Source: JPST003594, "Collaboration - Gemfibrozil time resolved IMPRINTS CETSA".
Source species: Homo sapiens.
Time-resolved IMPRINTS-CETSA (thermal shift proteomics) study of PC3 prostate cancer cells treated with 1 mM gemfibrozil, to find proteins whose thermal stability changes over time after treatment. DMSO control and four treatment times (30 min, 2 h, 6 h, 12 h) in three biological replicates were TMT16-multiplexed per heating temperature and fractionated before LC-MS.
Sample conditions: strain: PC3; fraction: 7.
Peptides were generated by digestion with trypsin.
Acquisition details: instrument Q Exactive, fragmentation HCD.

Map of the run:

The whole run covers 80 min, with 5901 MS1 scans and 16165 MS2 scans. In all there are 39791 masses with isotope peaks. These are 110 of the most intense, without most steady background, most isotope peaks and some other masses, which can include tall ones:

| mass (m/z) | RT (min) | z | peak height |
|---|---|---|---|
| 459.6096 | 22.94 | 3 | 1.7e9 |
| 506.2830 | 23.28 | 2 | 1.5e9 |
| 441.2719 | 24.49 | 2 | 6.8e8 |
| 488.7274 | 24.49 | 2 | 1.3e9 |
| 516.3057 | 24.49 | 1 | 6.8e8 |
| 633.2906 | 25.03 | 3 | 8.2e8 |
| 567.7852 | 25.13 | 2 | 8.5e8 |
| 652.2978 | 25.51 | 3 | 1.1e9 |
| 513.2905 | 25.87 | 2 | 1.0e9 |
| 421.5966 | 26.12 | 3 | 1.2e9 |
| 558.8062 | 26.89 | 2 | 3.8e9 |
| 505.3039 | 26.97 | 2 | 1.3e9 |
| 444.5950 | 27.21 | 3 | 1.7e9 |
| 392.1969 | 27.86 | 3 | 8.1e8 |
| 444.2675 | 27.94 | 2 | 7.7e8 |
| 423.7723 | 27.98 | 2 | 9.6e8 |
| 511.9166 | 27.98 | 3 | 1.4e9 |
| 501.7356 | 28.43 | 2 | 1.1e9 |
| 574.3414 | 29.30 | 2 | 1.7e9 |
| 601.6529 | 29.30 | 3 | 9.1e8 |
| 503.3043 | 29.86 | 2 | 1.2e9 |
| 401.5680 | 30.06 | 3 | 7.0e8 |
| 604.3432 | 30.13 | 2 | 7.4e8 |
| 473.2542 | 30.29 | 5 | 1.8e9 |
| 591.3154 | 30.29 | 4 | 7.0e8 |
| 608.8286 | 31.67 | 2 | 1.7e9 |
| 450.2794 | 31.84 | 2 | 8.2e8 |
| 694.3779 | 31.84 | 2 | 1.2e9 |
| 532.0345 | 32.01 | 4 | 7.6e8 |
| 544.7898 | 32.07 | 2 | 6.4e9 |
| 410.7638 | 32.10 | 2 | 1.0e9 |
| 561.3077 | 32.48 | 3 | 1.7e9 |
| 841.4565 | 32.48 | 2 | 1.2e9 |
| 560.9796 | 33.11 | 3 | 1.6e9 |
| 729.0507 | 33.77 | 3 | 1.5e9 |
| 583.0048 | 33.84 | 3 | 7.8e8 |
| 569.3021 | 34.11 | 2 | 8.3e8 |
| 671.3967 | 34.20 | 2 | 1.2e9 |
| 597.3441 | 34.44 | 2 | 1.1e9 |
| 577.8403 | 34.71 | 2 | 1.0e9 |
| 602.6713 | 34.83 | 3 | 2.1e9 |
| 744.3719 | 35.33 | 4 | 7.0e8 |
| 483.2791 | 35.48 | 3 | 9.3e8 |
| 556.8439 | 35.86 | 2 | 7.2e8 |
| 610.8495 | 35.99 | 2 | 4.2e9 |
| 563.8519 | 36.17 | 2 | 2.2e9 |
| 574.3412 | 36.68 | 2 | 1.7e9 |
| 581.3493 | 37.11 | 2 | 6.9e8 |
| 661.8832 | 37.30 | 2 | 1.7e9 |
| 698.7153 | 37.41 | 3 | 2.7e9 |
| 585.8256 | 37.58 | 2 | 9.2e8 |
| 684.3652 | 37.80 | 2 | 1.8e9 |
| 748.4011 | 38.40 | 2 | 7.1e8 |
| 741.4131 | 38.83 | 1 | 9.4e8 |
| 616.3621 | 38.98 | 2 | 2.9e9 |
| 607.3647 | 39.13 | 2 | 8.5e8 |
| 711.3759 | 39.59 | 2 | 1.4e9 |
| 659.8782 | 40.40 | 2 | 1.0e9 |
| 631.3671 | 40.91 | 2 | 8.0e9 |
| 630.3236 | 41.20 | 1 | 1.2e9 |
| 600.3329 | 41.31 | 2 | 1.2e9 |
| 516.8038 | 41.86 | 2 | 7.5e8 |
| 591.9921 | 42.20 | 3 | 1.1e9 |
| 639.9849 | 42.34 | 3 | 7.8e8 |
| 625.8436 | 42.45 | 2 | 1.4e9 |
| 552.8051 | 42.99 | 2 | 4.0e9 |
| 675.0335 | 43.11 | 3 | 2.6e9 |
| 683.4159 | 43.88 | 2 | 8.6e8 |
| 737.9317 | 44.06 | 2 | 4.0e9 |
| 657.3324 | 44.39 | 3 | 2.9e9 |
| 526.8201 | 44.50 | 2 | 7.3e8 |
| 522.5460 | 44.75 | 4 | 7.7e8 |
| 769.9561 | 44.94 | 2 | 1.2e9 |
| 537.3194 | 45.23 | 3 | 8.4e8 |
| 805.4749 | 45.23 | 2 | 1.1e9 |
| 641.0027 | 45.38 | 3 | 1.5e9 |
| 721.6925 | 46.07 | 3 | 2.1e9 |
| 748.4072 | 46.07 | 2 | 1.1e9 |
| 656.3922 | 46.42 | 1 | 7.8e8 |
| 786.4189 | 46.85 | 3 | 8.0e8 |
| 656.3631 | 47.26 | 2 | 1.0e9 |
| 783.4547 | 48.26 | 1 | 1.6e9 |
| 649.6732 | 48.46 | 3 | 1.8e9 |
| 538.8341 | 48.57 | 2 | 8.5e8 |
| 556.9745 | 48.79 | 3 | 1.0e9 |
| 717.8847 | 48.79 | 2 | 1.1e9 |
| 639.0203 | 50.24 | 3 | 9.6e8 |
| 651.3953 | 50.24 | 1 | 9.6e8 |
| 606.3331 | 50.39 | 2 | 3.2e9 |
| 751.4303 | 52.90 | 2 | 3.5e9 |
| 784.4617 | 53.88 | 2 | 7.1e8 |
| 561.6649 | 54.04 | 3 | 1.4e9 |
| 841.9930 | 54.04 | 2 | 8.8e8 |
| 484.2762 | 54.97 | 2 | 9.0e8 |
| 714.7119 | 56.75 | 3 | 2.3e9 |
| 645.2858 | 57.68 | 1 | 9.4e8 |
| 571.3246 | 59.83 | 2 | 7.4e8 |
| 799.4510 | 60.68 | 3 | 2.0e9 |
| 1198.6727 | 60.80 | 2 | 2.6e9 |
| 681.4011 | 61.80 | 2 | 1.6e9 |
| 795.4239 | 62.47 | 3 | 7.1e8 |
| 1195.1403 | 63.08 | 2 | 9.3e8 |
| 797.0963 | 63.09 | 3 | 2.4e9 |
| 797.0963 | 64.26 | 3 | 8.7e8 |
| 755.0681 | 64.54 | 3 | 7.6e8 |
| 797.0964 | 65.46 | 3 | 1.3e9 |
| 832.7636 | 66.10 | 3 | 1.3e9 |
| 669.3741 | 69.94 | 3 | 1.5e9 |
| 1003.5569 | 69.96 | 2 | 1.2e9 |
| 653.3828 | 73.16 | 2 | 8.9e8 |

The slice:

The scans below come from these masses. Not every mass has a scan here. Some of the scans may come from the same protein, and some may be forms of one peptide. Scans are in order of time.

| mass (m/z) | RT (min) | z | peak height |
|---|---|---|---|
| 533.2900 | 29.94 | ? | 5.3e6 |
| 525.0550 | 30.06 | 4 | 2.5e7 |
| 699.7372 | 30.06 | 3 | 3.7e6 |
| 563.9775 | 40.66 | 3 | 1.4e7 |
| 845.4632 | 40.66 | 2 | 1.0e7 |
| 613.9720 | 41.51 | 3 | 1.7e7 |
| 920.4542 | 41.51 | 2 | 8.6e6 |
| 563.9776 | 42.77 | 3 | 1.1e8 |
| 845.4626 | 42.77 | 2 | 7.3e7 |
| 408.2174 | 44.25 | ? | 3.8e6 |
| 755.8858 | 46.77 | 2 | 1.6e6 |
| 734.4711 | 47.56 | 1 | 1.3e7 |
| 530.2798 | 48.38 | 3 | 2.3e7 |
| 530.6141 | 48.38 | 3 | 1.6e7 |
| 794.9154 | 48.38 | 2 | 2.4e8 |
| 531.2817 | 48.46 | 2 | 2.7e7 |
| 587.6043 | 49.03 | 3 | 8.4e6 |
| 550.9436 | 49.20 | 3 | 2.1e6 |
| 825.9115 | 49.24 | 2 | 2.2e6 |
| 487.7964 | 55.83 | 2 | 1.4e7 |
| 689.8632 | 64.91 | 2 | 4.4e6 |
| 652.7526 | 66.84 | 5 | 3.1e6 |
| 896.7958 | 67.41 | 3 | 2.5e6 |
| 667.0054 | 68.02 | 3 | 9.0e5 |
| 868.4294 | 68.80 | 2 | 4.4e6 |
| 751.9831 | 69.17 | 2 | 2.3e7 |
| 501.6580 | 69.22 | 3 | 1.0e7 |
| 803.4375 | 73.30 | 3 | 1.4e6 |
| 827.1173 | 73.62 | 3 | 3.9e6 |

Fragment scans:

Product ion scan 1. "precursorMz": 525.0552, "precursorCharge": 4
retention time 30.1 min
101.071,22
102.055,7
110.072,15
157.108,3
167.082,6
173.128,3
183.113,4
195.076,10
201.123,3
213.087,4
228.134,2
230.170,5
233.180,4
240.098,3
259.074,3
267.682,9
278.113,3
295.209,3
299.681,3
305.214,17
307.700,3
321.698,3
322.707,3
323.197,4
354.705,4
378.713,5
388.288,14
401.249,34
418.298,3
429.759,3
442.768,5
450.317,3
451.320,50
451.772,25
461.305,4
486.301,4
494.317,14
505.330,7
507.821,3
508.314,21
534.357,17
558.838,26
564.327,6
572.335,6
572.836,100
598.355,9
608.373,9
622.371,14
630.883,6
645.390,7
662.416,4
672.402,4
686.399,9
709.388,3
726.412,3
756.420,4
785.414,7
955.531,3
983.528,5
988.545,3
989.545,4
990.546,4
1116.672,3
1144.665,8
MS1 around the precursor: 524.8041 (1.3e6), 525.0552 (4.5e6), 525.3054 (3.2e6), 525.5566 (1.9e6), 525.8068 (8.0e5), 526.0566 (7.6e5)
Fragment ions: 101.071 imm Q | 102.055 imm E | 213.087 internal PD | 228.134 internal VQ | 267.682 y2-64(2+) | 295.209 b2(2+) | 299.681 y2(2+) | 305.214 whole tag | 401.249 b4(2+) | 442.768 b5-18(2+) | 451.320 y1 | 451.772 b5(2+) | 508.314 b6(2+) | 534.357 y2-64 | 564.327 b7-17(2+) | 572.836 b7(2+) | 598.355 y2 | 622.371 b8(2+) | 645.390 internal K(tmtpro)PD | 662.416 y3-64 | 686.399 b9(2+) | 709.388 y3-17 | 726.412 y3 | 1116.672 a7 | 1144.665 b7
Candidate sequences:
  RK(tmtpro)PDTIEVQQM(ox)K(tmtpro)	secure
From: Moesin (MSN, P26038) (or a close relative)

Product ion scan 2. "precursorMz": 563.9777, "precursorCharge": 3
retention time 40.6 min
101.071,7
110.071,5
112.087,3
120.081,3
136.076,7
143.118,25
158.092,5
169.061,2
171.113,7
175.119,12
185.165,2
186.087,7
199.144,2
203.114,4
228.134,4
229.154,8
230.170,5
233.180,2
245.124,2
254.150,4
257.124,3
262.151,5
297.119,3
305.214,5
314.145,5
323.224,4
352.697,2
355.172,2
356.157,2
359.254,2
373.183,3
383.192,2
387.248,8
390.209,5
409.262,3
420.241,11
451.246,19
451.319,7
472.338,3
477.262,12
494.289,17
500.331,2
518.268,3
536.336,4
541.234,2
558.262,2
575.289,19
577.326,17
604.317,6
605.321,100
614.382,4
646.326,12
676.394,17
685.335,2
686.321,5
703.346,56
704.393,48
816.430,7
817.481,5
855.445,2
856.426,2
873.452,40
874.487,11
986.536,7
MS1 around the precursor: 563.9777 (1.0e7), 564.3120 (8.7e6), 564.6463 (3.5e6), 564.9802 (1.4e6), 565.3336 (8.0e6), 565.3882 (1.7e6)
Fragment ions: 101.071 imm Q | 112.087 imm R-17 | 143.118 internal IG-28 | 158.092 y1-17 | 171.113 internal IG | 175.119 y1 | 186.087 internal GQ | 228.134 internal QV | 245.124 y2-17 | 257.124 internal QQ | 262.151 y2 | 305.214 whole tag | 314.145 internal GQQ | 373.183 y3-17 | 390.209 y3 | 420.241 b1 | 477.262 b2 | 518.268 y4 | 558.262 y5-17 | 575.289 y5 | 577.326 a3 | 605.321 b3 | 646.326 y6 | 676.394 a4 | 685.335 y7-18 | 686.321 y7-17 | 703.346 y7 | 704.393 b4 | 816.430 y8 | 817.481 b5 | 855.445 y9-18 | 856.426 y9-17 | 873.452 y9 | 874.487 b6 | 986.536 y10
Candidate sequences:
  (tmtpro)-N(deam)GQVIGIGAGQQSR	secure
From: Bifunctional purine biosynthesis protein ATIC (ATIC, P31939)

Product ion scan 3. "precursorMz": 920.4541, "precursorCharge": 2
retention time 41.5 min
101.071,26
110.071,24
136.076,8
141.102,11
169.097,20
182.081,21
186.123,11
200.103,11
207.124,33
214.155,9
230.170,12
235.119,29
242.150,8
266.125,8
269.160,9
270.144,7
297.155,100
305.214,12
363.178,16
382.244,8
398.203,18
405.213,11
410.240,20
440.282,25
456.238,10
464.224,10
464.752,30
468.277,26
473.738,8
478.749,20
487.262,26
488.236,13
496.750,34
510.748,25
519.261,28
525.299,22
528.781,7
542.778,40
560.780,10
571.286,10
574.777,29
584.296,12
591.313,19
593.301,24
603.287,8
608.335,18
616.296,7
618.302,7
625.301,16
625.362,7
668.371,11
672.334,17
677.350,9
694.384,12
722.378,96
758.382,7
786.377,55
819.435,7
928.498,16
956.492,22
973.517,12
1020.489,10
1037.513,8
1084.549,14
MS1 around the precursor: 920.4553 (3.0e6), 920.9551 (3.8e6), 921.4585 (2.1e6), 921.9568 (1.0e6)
Fragment ions: 101.071 imm Q | 110.071 imm H | 136.076 imm Y | 182.081 y1 | 270.144 internal TPA | 297.155 internal PAQ | 305.214 whole tag | 363.178 internal PHQ | 398.203 internal QTPA | 405.213 y3-18 | 410.240 internal PAQL | 440.282 a1 | 464.224 internal PHQT | 468.277 b1 | 510.748 b6(2+) | 519.261 y9-17(2+) | 525.299 b2 | 574.777 b7(2+) | 591.313 y5 | 608.335 b3-64 | 616.296 b8-18(2+) | 625.301 b8(2+) | 672.334 b3 | 722.378 b4-64 | 758.382 a4 | 786.377 b4 | 819.435 b5-64 | 956.492 b6-64 | 1020.489 b6 | 1037.513 y9-17 | 1084.549 b7-64
Candidate sequences:
  (tmtpro)-YGM(ox)NPHQTPAQLY	secure
From: Bifunctional purine biosynthesis protein ATIC (ATIC, P31939)

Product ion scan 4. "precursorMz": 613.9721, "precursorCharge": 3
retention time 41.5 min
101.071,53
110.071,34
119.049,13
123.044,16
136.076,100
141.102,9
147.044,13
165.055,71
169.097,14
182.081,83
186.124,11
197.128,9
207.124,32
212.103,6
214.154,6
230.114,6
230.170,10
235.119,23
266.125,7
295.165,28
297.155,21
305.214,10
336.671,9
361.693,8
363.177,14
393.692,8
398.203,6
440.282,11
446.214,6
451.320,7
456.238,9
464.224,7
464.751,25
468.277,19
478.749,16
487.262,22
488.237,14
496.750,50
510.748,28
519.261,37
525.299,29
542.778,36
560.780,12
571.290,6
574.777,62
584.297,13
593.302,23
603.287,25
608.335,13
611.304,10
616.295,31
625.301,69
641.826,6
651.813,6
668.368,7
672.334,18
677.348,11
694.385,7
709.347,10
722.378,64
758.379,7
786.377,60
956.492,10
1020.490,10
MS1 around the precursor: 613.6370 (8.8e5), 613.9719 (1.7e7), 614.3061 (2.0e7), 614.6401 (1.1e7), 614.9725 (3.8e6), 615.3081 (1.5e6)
The same neutral mass as scan 3, at another charge and at about the same time. Shared peaks include scan 3's b2, b3, b4, b6, b6(2+), b7(2+), b8(2+) and y1.
Fragment ions: 101.071 imm Q | 110.071 imm H | 136.076 imm Y | 141.102 internal PA-28 | 169.097 internal PA | 182.081 y1 | 207.124 internal PH-28 | 212.103 internal NP | 230.114 internal QT | 235.119 internal PH | 266.125 internal HQ | 295.165 y2 | 297.155 internal PAQ | 305.214 whole tag | 363.177 internal PHQ | 398.203 internal QTPA | 440.282 a1 | 464.224 internal PHQT | 468.277 b1 | 510.748 b6(2+) | 519.261 y9-17(2+) | 525.299 b2 | 574.777 b7(2+) | 608.335 b3-64 | 616.295 b8-18(2+) | 625.301 b8(2+) | 672.334 b3 | 709.347 b10(2+) | 722.378 b4-64 | 758.379 a4 | 786.377 b4 | 956.492 b6-64 | 1020.490 b6
Candidate sequences:
  (tmtpro)-YGM(ox)NPHQTPAQLY	secure
From: Bifunctional purine biosynthesis protein ATIC (ATIC, P31939)

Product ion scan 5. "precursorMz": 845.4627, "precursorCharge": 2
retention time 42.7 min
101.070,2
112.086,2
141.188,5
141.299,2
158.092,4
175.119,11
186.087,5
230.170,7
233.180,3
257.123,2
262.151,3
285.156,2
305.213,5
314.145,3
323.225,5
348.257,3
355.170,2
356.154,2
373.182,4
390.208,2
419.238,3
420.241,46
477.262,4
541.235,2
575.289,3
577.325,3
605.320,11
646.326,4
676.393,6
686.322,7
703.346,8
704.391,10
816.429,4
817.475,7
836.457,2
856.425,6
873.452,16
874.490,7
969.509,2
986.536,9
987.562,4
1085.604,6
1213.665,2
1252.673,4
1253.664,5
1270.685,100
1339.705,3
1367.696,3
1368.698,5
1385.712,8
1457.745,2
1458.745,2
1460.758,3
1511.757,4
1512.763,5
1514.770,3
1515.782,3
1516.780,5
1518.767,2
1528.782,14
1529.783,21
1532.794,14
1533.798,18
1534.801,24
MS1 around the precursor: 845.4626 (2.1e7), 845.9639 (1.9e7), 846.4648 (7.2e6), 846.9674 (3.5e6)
Same neutral mass as scan 2, in a different charge state, but 2 min later. Recurring here: scan 2's y2, y3, y5, y6, y7, y8, y9 and y10.
Fragment ions: 101.070 imm Q | 112.086 imm R-17 | 158.092 y1-17 | 175.119 y1 | 186.087 internal GQ | 257.123 internal QQ | 262.151 y2 | 285.156 internal GQV | 305.213 whole tag | 314.145 internal GQQ | 373.182 y3-17 | 390.208 y3 | 420.241 b1 | 477.262 b2 | 575.289 y5 | 577.325 a3 | 605.320 b3 | 646.326 y6 | 676.393 a4 | 686.322 y7-17 | 703.346 y7 | 704.391 b4 | 816.429 y8 | 817.475 b5 | 836.457 precursor-18(2+) | 856.425 y9-17 | 873.452 y9 | 874.490 b6 | 969.509 y10-17 | 986.536 y10 | 1085.604 y11 | 1213.665 y12 | 1252.673 y13-18 | 1253.664 y13-17 | 1270.685 y13
Candidate sequences:
  (tmtpro)-N(deam)GQVIGIGAGQQSR	secure
From: Bifunctional purine biosynthesis protein ATIC (ATIC, P31939)

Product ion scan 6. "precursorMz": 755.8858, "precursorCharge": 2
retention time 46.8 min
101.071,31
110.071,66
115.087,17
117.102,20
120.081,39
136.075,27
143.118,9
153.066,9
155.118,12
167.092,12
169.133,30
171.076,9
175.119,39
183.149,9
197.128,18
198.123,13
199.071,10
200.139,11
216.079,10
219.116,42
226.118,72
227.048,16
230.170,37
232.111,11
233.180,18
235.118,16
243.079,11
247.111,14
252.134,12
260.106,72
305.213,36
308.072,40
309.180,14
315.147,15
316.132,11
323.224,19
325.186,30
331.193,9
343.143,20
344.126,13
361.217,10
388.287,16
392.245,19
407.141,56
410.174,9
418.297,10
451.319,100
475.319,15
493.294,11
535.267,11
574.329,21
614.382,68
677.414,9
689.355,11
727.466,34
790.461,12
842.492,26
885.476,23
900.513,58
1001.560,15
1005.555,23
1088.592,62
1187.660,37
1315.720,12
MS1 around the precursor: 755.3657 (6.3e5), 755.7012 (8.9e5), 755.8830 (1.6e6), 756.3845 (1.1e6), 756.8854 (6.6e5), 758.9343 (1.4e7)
Fragment ions: 136.075 imm Y | 232.111 a2 | 260.106 b2 | 305.213 whole tag | 343.143 b3-64 | 407.141 b3 | 410.174 internal M(ox)VY | 451.319 y1 | 614.382 y2 | 727.466 y3 | 842.492 y4 | 1005.555 y5 | 1187.660 y7-64
Candidate sequences:
  VC(cam)M(ox)VYDLYK(tmtpro)	secure
From: Bifunctional purine biosynthesis protein ATIC (ATIC, P31939)

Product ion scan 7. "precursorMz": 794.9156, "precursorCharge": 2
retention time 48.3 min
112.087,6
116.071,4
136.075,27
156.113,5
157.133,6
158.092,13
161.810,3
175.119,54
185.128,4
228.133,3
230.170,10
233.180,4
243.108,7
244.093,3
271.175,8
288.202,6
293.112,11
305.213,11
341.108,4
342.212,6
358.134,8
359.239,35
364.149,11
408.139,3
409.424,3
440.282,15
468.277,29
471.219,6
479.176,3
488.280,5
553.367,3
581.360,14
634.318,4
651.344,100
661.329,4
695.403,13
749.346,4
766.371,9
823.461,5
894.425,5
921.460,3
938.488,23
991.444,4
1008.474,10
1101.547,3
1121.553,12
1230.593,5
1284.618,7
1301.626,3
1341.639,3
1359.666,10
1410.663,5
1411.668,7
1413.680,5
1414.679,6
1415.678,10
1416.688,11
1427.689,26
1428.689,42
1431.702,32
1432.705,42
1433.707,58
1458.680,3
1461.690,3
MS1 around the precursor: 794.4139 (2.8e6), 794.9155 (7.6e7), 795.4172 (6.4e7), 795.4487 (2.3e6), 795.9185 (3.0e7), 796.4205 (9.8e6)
Fragment ions: 112.087 imm R-17 | 136.075 imm Y | 157.133 internal AL-28 | 158.092 y1-17 | 175.119 y1 | 185.128 internal AL | 228.133 internal LN | 243.108 internal NQ | 244.093 internal QD | 271.175 y2-17 | 288.202 y2 | 293.112 internal YE | 305.213 whole tag | 342.212 y3-17 | 358.134 internal NQD | 359.239 y3 | 364.149 internal YEA | 408.139 internal DYE | 440.282 a1 | 468.277 b1 | 471.219 internal LNQD | 479.176 internal DYEA | 488.280 y4 | 553.367 a2 | 581.360 b2 | 634.318 y5-17 | 651.344 y5 | 695.403 b3 | 749.346 y6-17 | 766.371 y6 | 823.461 b4 | 894.425 y7 | 921.460 b5-17 | 938.488 b5 | 991.444 y8-17 | 1008.474 y8 | 1101.547 b6 | 1121.553 y9 | 1230.593 b7 | 1301.626 b8
Candidate sequences:
  (tmtpro)-YLNQDYEALR	secure
From: Calpain-2 catalytic subunit (CAPN2, P17655)

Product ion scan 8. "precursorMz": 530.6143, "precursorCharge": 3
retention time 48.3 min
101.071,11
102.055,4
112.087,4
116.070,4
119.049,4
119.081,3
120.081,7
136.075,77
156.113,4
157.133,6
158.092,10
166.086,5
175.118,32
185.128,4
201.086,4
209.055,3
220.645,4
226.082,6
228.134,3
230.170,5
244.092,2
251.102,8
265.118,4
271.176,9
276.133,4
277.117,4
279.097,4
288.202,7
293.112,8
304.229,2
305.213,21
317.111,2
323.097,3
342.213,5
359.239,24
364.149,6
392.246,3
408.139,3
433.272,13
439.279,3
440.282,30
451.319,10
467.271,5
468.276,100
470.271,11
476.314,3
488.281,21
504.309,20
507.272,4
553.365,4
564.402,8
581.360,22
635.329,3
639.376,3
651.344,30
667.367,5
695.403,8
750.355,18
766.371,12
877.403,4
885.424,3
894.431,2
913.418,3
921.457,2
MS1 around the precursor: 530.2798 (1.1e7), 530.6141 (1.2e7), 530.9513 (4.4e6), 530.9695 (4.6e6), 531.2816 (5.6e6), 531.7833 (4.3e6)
Fragment ions: 101.071 imm Q | 102.055 imm E | 112.087 imm R-17 | 136.075 imm Y | 157.133 internal AL-28 | 158.092 y1-17 | 175.118 y1 | 185.128 internal AL | 201.086 internal EA | 228.134 internal LN | 244.092 internal QD | 251.102 internal DY-28 | 265.118 internal YE-28 | 271.176 y2-17 | 279.097 internal DY | 288.202 y2 | 293.112 internal YE | 305.213 whole tag | 342.213 y3-17 | 359.239 y3 | 364.149 internal YEA | 408.139 internal DYE | 440.282 a1 | 468.276 b1 | 470.271 y4-18 | 488.281 y4 | 553.365 a2 | 581.360 b2 | 651.344 y5 | 695.403 b3 | 766.371 y6 | 877.403 y7-17 | 894.431 y7 | 921.457 b5-17
Candidate sequences:
  (tmtpro)-YLNQDYEALR picked at isotope +1	secure
From: Calpain-2 catalytic subunit (CAPN2, P17655)

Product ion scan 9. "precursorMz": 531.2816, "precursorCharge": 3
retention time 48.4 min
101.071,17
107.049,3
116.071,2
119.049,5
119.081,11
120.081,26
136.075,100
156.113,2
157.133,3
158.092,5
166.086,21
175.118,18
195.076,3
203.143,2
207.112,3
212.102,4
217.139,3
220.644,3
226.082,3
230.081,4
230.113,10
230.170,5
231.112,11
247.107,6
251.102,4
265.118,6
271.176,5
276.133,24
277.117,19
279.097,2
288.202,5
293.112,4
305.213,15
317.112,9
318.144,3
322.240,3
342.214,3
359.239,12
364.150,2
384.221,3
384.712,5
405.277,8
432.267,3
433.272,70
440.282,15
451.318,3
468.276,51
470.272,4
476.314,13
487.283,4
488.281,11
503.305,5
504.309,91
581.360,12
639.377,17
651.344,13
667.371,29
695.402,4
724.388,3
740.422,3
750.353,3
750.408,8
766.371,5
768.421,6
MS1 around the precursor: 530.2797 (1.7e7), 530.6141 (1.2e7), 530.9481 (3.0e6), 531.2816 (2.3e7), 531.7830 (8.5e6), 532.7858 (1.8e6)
Fragment ions: 101.071 imm Q | 136.075 imm Y | 158.092 y1-17 | 175.118 y1 | 271.176 y2-17 | 288.202 y2 | 305.213 whole tag | 342.214 y3-17 | 359.239 y3 | 364.150 internal YEA | 440.282 a1 | 468.276 b1 | 470.272 y4-18 | 488.281 y4 | 581.360 b2 | 651.344 y5 | 695.402 b3 | 766.371 y6
Candidate sequences:
  (tmtpro)-YLNQDYEALR picked at isotope +3	probable
From: Calpain-2 catalytic subunit (CAPN2, P17655)

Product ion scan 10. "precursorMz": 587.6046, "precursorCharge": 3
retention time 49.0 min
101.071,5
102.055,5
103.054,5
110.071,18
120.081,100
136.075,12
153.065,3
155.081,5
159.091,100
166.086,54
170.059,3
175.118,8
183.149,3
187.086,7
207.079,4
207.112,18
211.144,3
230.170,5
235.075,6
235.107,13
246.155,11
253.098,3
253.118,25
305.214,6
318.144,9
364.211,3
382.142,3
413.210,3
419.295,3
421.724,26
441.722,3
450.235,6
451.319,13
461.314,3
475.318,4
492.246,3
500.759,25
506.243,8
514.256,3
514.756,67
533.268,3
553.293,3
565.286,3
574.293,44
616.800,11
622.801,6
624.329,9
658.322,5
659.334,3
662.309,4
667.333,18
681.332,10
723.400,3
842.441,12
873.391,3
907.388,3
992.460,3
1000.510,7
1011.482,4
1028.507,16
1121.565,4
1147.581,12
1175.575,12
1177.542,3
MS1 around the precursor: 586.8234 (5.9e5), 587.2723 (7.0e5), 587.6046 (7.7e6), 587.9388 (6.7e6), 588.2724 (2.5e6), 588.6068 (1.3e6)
Fragment ions: 102.055 imm E | 110.071 imm H | 120.081 imm F | 159.091 imm W | 166.086 y1 | 207.079 internal M(ox)S-28 | 235.075 internal M(ox)S | 235.107 y2-18 | 253.118 y2 | 305.214 whole tag | 364.211 b3(2+) | 382.142 y3-18 | 413.210 b4-17(2+) | 421.724 b4(2+) | 441.722 b5-17(2+) | 450.235 b5(2+) | 461.314 b1 | 506.243 b6-17(2+) | 514.756 b6(2+) | 681.332 b8(2+) | 842.441 b4 | 1000.510 a6 | 1011.482 b6-17 | 1028.507 b6 | 1147.581 a7 | 1175.575 b7
Candidate sequences:
  (tmtpro)-RHEDGEFWM(ox)SF	secure
From: Calpain-2 catalytic subunit (CAPN2, P17655)

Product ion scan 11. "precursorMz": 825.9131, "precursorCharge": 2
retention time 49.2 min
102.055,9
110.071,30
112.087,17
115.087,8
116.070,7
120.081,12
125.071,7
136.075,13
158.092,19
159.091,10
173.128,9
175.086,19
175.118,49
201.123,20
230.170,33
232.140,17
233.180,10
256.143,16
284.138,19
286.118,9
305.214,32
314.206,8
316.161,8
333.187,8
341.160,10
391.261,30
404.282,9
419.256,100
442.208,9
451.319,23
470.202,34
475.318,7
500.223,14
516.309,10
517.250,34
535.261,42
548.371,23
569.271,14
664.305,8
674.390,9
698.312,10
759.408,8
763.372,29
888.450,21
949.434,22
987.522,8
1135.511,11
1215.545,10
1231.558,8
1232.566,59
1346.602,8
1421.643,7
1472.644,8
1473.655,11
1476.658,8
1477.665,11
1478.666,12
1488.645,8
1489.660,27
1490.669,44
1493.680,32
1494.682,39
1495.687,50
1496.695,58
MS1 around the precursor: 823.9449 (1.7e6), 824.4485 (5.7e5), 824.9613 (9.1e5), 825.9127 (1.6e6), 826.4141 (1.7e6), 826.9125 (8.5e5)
Fragment ions: 102.055 imm E | 112.087 imm R-17 | 158.092 y1-17 | 159.091 imm W | 175.118 y1 | 232.140 y2 | 256.143 internal PW-28 | 284.138 internal PW | 305.214 whole tag | 316.161 y3-17 | 333.187 y3 | 341.160 internal PWG | 391.261 a1 | 419.256 b1 | 470.202 internal PWGE | 516.309 b2 | 517.250 y4-18 | 535.261 y4 | 569.271 internal PWGEV | 664.305 y5 | 674.390 a3 | 698.312 internal PWGEVE | 759.408 b4 | 763.372 y6 | 888.450 b5 | 949.434 y8 | 987.522 b6 | 1135.511 y9 | 1215.545 y10-17 | 1232.566 y10
Candidate sequences:
  (tmtpro)-NPWGEVEW(ox)TGR	probable
From: Calpain-2 catalytic subunit (CAPN2, P17655)

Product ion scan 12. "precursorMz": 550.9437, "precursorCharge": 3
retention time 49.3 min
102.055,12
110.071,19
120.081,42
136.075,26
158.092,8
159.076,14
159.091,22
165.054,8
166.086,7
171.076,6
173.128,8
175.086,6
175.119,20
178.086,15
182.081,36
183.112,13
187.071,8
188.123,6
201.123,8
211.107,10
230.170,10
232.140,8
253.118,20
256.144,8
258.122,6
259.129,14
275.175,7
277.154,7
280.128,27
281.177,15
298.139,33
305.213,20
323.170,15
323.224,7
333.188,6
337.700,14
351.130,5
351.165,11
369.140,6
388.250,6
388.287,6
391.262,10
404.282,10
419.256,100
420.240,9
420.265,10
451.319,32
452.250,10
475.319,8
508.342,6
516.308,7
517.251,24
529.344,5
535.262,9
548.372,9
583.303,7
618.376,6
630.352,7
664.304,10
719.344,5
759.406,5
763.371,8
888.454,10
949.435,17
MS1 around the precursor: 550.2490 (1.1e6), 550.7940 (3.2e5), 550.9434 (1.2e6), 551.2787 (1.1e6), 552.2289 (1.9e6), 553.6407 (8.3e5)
The same neutral mass as scan 11, in a different charge state and at about the same time. Recurring here: that scan's b5, y1, y2, y3, y4, y5, y6 and y8.
Fragment ions: 102.055 imm E | 158.092 y1-17 | 159.091 imm W | 175.119 y1 | 232.140 y2 | 259.129 y4-18(2+) | 305.213 whole tag | 333.188 y3 | 391.262 a1 | 419.256 b1 | 516.308 b2 | 517.251 y4-18 | 535.262 y4 | 664.304 y5 | 759.406 b4 | 763.371 y6 | 888.454 b5 | 949.435 y8
Candidate sequences:
  (tmtpro)-NPWGEVEW(ox)TGR	probable
From: Calpain-2 catalytic subunit (CAPN2, P17655)

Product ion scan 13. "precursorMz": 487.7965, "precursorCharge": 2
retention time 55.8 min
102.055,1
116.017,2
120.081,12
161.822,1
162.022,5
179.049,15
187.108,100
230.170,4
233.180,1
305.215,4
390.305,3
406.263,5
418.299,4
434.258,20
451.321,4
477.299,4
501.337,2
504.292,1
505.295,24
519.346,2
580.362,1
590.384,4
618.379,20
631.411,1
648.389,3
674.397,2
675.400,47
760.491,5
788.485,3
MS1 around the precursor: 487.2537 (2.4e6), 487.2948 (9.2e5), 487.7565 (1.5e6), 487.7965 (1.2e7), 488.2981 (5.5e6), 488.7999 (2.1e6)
Fragment ions: 102.055 imm E | 187.108 y2 | 305.215 whole tag | 406.263 a1 | 434.258 b1 | 477.299 a2 | 505.295 b2 | 590.384 a3 | 618.379 b3 | 675.400 b4 | 760.491 a5 | 788.485 b5
Candidate sequences:
  (tmtpro)-EALGIPA	probable
From: Bifunctional purine biosynthesis protein ATIC (ATIC, P31939) (or a close relative)

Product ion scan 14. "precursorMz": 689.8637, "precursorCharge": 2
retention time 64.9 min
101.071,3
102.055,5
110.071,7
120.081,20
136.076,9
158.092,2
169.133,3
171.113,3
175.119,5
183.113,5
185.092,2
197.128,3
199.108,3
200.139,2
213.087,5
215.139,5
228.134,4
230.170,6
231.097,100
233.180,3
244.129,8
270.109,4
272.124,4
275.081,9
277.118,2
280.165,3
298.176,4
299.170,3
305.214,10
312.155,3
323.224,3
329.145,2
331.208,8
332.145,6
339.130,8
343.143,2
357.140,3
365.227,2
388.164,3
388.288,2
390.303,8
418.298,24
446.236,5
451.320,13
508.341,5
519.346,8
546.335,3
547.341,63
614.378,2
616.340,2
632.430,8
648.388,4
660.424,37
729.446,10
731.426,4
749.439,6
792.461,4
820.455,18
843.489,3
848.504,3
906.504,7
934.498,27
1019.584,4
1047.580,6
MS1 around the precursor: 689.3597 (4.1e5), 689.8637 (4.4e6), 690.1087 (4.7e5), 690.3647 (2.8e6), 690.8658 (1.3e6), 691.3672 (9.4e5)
Fragment ions: 102.055 imm E | 171.113 internal TP-28 | 197.128 internal LT-18 | 199.108 internal TP | 200.139 internal NL-28 | 213.087 y2-18 | 215.139 internal LT | 228.134 internal NL | 231.097 y2 | 275.081 internal C(cam)N | 305.214 whole tag | 332.145 y3 | 388.164 internal IC(cam)N | 390.303 a1 | 418.298 b1 | 519.346 a2 | 547.341 b2 | 632.430 a3 | 660.424 b3 | 792.461 a4 | 820.455 b4 | 906.504 a5 | 934.498 b5 | 1019.584 a6 | 1047.580 b6
Candidate sequences:
  (tmtpro)-LEIC(cam)NLTPD	secure
From: Calpain-2 catalytic subunit (CAPN2, P17655) (or a close relative)

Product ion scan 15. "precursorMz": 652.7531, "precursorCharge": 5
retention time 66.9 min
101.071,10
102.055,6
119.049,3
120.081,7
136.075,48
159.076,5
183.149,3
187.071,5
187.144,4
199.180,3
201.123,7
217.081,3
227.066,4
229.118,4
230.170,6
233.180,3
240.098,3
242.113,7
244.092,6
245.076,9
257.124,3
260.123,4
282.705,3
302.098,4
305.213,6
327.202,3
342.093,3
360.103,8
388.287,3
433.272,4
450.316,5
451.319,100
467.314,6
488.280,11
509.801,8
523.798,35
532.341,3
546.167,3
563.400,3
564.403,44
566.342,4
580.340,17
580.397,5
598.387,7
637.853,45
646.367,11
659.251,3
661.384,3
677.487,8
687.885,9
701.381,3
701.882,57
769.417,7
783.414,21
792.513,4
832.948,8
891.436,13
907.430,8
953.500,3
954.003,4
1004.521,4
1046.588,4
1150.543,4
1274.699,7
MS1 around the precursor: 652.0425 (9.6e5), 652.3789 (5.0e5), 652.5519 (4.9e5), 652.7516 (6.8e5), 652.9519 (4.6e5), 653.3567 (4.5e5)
Fragment ions: 101.071 imm Q | 102.055 imm E | 136.075 imm Y | 159.076 internal TG | 187.071 internal GE | 201.123 internal IS | 217.081 internal ED-28 | 227.066 internal ED-18 | 229.118 internal ID | 242.113 internal TGT-18 | 244.092 internal DQ | 245.076 internal ED | 260.123 internal TGT | 282.705 y2(2+) | 302.098 internal GED | 305.213 whole tag | 342.093 internal DED-18 | 360.103 internal DED | 451.319 y1 | 488.280 b6(2+) | 523.798 b7(2+) | 564.403 y2 | 580.340 b8(2+) | 637.853 b9(2+) | 677.487 y3 | 701.882 b10(2+) | 783.414 b11(2+) | 792.513 y4 | 832.948 b12(2+) | 953.500 b15-18(2+) | 954.003 b15-18(2+)+i | 1046.588 b7 | 1274.699 b9
Candidate sequences:
  (tmtpro)-RAEISNAIDQYVTGTIGEDEDLIK(tmtpro) picked at isotope +1	secure
From: Bifunctional purine biosynthesis protein ATIC (ATIC, P31939)

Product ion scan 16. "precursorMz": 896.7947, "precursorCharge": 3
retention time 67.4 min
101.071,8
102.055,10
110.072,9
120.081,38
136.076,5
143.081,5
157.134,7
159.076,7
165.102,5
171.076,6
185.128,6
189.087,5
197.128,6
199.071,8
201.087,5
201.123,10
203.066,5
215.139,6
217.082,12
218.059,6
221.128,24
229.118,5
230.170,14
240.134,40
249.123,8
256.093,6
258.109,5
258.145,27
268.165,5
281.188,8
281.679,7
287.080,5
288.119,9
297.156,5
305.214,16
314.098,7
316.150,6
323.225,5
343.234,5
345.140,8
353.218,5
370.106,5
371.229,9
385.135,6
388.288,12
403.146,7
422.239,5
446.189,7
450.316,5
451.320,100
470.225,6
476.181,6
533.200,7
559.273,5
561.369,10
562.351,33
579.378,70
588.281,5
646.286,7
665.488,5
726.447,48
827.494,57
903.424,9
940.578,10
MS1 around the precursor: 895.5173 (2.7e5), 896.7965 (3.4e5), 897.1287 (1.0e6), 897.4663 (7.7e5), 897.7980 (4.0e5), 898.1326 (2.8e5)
Fragment ions: 101.071 imm Q | 102.055 imm E | 120.081 imm F | 143.081 internal AA | 157.134 internal AI-28 | 159.076 internal SA | 171.076 internal TS-18 | 185.128 internal AI | 189.087 internal TS | 197.128 internal IT-18 | 199.071 internal SE-18 | 201.087 internal EA | 201.123 internal SL | 203.066 internal DS | 215.139 internal IT | 217.082 internal SE | 218.059 internal GC(cam) | 221.128 internal TF-28 | 229.118 internal ID | 240.134 b3-18 | 249.123 internal TF | 258.109 internal AAD | 258.145 b3 | 281.679 y2-17(2+) | 288.119 internal SEA | 305.214 whole tag | 316.150 internal SID | 343.234 a4 | 345.140 internal SAAD | 353.218 b4-18 | 371.229 b4 | 403.146 internal ADSE | 451.320 y1 | 476.181 internal C(cam)SID | 561.369 y2-18 | 562.351 y2-17 | 579.378 y2 | 588.281 b6 | 726.447 y3 | 827.494 y4 | 903.424 b9 | 940.578 y5
Candidate sequences:
  GSLLGC(cam)SIDITSAADSEAITFQK(tmtpro)	probable
From: Calpain-2 catalytic subunit (CAPN2, P17655)

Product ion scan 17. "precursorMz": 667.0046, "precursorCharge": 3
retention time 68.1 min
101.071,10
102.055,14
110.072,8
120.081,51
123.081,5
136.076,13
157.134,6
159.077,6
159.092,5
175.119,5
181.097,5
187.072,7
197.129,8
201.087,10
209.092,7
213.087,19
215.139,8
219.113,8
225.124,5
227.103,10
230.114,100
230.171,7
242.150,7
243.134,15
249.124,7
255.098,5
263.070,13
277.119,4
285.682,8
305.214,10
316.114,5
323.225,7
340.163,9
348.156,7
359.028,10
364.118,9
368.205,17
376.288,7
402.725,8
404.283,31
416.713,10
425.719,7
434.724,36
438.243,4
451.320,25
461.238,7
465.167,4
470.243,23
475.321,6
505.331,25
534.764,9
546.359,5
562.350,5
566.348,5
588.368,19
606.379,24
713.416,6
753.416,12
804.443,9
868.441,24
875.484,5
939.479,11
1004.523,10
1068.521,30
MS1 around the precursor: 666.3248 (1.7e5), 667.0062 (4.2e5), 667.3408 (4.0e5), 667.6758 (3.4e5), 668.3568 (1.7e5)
Fragment ions: 101.071 imm Q | 102.055 imm E | 120.081 imm F | 159.077 internal DA-28 | 187.072 internal DA | 201.087 internal AE | 213.087 y2-17 | 215.139 internal EL-28 | 219.113 internal FA | 225.124 internal EL-18 | 230.114 y2 | 242.150 internal IQ | 243.134 internal EL | 249.124 internal EF-28 | 263.070 internal M(ox)D | 277.119 internal EF | 305.214 whole tag | 316.114 internal DAE | 340.163 y3-18 | 348.156 internal EFA | 364.118 internal TM(ox)D | 376.288 a1 | 404.283 b1 | 461.238 internal LEFA | 465.167 internal TTM(ox)D | 505.331 b2 | 588.368 b3-18 | 606.379 b3 | 753.416 b4 | 804.443 b5-64 | 868.441 b5 | 875.484 b6-64 | 939.479 b6 | 1004.523 b7-64 | 1068.521 b7
Candidate sequences:
  (tmtpro)-VTTM(ox)DAELEFAIQPN	secure
From: Moesin (MSN, P26038) (or a close relative)

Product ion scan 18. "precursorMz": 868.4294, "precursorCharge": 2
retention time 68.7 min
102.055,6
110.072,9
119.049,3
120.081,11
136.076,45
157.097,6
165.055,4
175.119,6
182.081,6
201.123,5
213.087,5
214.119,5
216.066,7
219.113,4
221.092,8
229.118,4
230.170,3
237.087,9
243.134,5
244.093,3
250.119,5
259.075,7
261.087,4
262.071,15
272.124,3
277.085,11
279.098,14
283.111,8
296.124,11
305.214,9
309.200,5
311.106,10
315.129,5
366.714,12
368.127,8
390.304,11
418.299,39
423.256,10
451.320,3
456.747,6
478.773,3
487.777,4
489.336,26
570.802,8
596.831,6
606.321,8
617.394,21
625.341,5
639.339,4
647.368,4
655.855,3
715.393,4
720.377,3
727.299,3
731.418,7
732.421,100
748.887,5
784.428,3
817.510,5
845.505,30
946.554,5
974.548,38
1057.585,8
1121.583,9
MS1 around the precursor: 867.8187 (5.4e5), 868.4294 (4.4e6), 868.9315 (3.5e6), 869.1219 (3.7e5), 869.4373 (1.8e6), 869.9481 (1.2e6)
Fragment ions: 102.055 imm E | 136.076 imm Y | 157.097 internal GV | 182.081 y1 | 201.123 internal DL-28 | 214.119 internal VN | 221.092 internal YG | 229.118 internal DL | 243.134 internal LE | 244.093 internal QD | 259.075 internal EM(ox)-18 | 277.085 internal EM(ox) | 279.098 y2-17 | 283.111 internal M(ox)Y-28 | 296.124 y2 | 305.214 whole tag | 311.106 internal M(ox)Y | 315.129 internal AQD | 368.127 internal M(ox)YG | 390.304 a1 | 418.299 b1 | 489.336 b2 | 617.394 b3 | 715.393 b4-17 | 732.421 b4 | 817.510 a5 | 845.505 b5 | 946.554 a6 | 974.548 b6 | 1057.585 b7-64 | 1121.583 b7
Candidate sequences:
  (tmtpro)-IAQDLEM(ox)YGVNY	secure
From: Moesin (MSN, P26038) (or a close relative)

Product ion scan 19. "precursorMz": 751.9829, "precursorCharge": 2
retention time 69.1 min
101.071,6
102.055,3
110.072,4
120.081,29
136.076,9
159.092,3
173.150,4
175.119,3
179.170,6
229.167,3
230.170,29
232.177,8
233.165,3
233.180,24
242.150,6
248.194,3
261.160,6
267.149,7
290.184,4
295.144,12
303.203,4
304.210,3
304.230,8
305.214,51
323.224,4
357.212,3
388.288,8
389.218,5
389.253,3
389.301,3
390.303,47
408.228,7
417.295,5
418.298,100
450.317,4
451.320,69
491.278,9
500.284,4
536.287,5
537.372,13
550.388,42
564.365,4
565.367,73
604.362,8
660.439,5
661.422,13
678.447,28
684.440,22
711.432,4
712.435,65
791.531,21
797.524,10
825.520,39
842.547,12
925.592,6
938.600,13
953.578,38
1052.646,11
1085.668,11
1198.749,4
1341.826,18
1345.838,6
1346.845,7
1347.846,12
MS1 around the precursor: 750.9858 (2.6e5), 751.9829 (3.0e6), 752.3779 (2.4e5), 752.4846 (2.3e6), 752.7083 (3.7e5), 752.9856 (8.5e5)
Fragment ions: 101.071 imm Q | 120.081 imm F | 233.165 internal FL-28 | 242.150 internal LQ | 261.160 internal FL | 267.149 internal FF-28 | 295.144 internal FF | 305.214 whole tag | 389.218 internal FLQ | 390.303 a1 | 408.228 internal FFL | 418.298 b1 | 451.320 y1 | 536.287 internal FFLQ | 537.372 a2 | 550.388 y2 | 565.367 b2 | 660.439 y3-18 | 661.422 y3-17 | 678.447 y3 | 684.440 a3 | 712.435 b3 | 791.531 y4 | 797.524 a4 | 825.520 b4 | 938.600 y5 | 953.578 b5 | 1052.646 b6 | 1085.668 y6
Candidate sequences:
  (tmtpro)-LFFLQVK(tmtpro)	secure
From: Moesin (MSN, P26038) (or a close relative)

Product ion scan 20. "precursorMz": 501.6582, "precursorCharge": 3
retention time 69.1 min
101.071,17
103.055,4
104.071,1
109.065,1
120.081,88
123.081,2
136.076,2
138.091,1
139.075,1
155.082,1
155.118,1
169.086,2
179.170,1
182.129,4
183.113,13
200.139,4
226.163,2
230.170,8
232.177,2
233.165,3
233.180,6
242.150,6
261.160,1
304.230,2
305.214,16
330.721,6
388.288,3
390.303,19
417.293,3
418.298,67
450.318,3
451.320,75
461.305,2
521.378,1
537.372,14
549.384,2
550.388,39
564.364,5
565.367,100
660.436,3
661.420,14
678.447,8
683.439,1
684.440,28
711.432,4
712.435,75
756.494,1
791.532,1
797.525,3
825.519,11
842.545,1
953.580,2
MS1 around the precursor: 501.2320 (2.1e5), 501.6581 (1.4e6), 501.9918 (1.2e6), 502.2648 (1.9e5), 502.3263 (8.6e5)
The same neutral mass as scan 19, in a different charge state and at about the same time. Shared peaks include scan 19's b2, b3, b4, b5, y1, y2, y3 and y4.
Fragment ions: 101.071 imm Q | 120.081 imm F | 226.163 y1(2+) | 233.165 internal FL-28 | 242.150 internal LQ | 261.160 internal FL | 305.214 whole tag | 390.303 a1 | 418.298 b1 | 451.320 y1 | 537.372 a2 | 550.388 y2 | 565.367 b2 | 660.436 y3-18 | 661.420 y3-17 | 678.447 y3 | 684.440 a3 | 712.435 b3 | 791.532 y4 | 797.525 a4 | 825.519 b4 | 953.580 b5
Candidate sequences:
  (tmtpro)-LFFLQVK(tmtpro)	secure
From: Moesin (MSN, P26038) (or a close relative)

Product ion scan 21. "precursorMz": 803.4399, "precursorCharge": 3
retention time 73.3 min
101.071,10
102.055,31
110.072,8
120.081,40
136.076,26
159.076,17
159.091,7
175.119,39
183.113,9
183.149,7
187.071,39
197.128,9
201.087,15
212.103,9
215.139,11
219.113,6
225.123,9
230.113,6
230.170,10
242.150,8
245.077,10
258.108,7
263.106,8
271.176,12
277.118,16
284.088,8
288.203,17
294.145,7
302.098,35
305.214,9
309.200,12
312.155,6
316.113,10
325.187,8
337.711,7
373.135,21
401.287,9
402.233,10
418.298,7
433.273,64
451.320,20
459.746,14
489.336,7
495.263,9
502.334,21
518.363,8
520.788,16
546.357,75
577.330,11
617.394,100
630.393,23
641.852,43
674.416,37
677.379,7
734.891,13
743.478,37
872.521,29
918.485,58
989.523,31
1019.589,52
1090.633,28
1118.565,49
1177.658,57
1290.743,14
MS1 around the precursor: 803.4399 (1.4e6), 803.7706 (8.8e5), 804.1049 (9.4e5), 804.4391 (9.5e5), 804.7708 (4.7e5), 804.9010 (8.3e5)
Fragment ions: 101.071 imm Q | 102.055 imm E | 120.081 imm F | 159.076 internal SA | 175.119 y1 | 187.071 internal GE | 197.128 internal TI-18 | 201.087 internal AE | 212.103 internal QT-18 | 215.139 internal TI | 219.113 internal AF | 230.113 internal QT | 242.150 internal LQ | 245.077 internal ED | 258.108 internal AGE | 271.176 y2-17 | 277.118 internal FE | 284.088 internal GED-18 | 288.203 y2 | 302.098 internal GED | 305.214 whole tag | 316.113 internal EDA | 373.135 internal AGED | 401.287 y3 | 433.273 b1 | 502.334 y4 | 518.363 a2 | 546.357 b2 | 617.394 b3 | 630.393 y5 | 674.416 b4 | 743.478 y6 | 872.521 y7 | 918.485 b6 | 989.523 b7 | 1019.589 y8 | 1090.633 y9 | 1118.565 b8 | 1177.658 y10 | 1290.743 y11
Candidate sequences:
  (tmtpro)-QLAGEDAEISAFELQTILR	secure
From: Calpain-2 catalytic subunit (CAPN2, P17655)

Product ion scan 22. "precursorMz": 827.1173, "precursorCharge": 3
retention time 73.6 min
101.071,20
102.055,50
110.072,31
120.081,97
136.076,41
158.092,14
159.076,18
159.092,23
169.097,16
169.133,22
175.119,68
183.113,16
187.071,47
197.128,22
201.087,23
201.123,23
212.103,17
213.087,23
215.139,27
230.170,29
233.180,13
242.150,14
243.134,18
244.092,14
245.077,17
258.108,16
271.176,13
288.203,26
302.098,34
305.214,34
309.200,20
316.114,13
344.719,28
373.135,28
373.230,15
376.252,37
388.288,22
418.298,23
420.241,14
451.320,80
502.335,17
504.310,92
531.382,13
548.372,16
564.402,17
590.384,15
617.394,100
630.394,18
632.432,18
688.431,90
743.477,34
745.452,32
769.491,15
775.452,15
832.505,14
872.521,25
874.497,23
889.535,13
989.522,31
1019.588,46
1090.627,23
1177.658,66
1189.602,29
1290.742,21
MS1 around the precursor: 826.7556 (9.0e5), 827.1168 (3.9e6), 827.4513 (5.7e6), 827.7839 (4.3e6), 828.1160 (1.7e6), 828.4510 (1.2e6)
Against scan 21, this peptide measures about 71.03 Da heavier. Shared peaks include scan 21's y4, y5, y6, y7, y8, y9, y10 and y11. Moved by the same mass: scan 21's b1 to 504.310 (b2 here), b2 to 617.394 (b3 here), b3 to 688.431 (b4 here), b4 to 745.452 (b5 here), b6 to 989.522 (b7 here).
Fragment ions: 101.071 imm Q | 102.055 imm E | 120.081 imm F | 158.092 y1-17 | 159.076 internal SA | 175.119 y1 | 183.113 internal IS-18 | 187.071 internal GE | 197.128 internal TI-18 | 201.087 internal AE | 201.123 internal IS | 215.139 internal TI | 242.150 internal QL | 243.134 internal EI | 245.077 internal ED | 258.108 internal AGE | 271.176 y2-17 | 288.203 y2 | 302.098 internal GED | 305.214 whole tag | 316.114 internal EDA | 373.135 internal AGED | 376.252 b1 | 502.335 y4 | 504.310 b2 | 617.394 b3 | 630.394 y5 | 688.431 b4 | 743.477 y6 | 745.452 b5 | 872.521 y7 | 874.497 b6 | 989.522 b7 | 1019.588 y8 | 1090.627 y9 | 1177.658 y10 | 1189.602 b9 | 1290.742 y11
Candidate sequences:
  (tmtpro)-AQLAGEDAEISAFELQTILR	secure
From: Calpain-2 catalytic subunit (CAPN2, P17655)

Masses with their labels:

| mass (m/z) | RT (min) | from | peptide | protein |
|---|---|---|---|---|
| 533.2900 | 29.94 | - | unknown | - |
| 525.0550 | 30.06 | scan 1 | RK(tmtpro)PDTIEVQQM(ox)K(tmtpro) | MSN (or a close relative) |
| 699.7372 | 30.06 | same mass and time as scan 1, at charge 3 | RK(tmtpro)PDTIEVQQM(ox)K(tmtpro) | MSN (or a close relative) |
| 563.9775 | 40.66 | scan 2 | (tmtpro)-N(deam)GQVIGIGAGQQSR | ATIC |
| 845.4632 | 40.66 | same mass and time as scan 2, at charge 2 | (tmtpro)-N(deam)GQVIGIGAGQQSR | ATIC |
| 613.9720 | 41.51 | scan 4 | (tmtpro)-YGM(ox)NPHQTPAQLY | ATIC |
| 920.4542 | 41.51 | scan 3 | (tmtpro)-YGM(ox)NPHQTPAQLY | ATIC |
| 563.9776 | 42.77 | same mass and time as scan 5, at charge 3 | (tmtpro)-N(deam)GQVIGIGAGQQSR | ATIC |
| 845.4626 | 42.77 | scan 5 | (tmtpro)-N(deam)GQVIGIGAGQQSR | ATIC |
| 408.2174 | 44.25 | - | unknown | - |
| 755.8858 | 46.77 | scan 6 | VC(cam)M(ox)VYDLYK(tmtpro) | ATIC |
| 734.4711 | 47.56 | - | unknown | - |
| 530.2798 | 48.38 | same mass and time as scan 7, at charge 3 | (tmtpro)-YLNQDYEALR | CAPN2 |
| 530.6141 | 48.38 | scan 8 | (tmtpro)-YLNQDYEALR picked at isotope +1 | CAPN2 |
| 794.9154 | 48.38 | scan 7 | (tmtpro)-YLNQDYEALR | CAPN2 |
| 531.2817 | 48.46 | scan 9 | (tmtpro)-YLNQDYEALR picked at isotope +3 | CAPN2 |
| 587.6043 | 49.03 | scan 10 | (tmtpro)-RHEDGEFWM(ox)SF | CAPN2 |
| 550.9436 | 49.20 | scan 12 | (tmtpro)-NPWGEVEW(ox)TGR | CAPN2 |
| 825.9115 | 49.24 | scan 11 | (tmtpro)-NPWGEVEW(ox)TGR | CAPN2 |
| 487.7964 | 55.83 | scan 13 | (tmtpro)-EALGIPA | ATIC (or a close relative) |
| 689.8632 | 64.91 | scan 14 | (tmtpro)-LEIC(cam)NLTPD | CAPN2 (or a close relative) |
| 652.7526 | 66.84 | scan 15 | (tmtpro)-RAEISNAIDQYVTGTIGEDEDLIK(tmtpro) picked at isotope +1 | ATIC |
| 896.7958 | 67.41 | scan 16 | GSLLGC(cam)SIDITSAADSEAITFQK(tmtpro) | CAPN2 |
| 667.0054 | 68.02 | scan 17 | (tmtpro)-VTTM(ox)DAELEFAIQPN | MSN (or a close relative) |
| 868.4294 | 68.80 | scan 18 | (tmtpro)-IAQDLEM(ox)YGVNY | MSN (or a close relative) |
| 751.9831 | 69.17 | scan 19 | (tmtpro)-LFFLQVK(tmtpro) | MSN (or a close relative) |
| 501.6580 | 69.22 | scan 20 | (tmtpro)-LFFLQVK(tmtpro) | MSN (or a close relative) |
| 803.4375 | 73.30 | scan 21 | (tmtpro)-QLAGEDAEISAFELQTILR | CAPN2 |
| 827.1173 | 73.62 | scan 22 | (tmtpro)-AQLAGEDAEISAFELQTILR | CAPN2 |

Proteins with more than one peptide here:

- Scans 1, 17, 18, 19 and 20: 4 peptides of Moesin (MSN, P26038). These scans cover residues 9-23, 101-107, 194-205 and 295-306 of its 577 residues. Each could also come from a close relative.
- Scans 2, 3, 4, 5, 6, 13 and 15: 5 peptides of Bifunctional purine biosynthesis protein ATIC (ATIC, P31939). These scans cover residues 208-220, 255-261, 286-294, 438-451 and 484-507 of its 592 residues. 1 of the peptides could also come from a close relative.
- Scans 7, 8, 9, 10, 11, 12, 14, 16, 21 and 22: 7 peptides of Calpain-2 catalytic subunit (CAPN2, P17655). These scans cover residues 27-36, 235-257, 286-296, 318-328, 338-346 and 539-558 of its 700 residues. 1 of the peptides could also come from a close relative.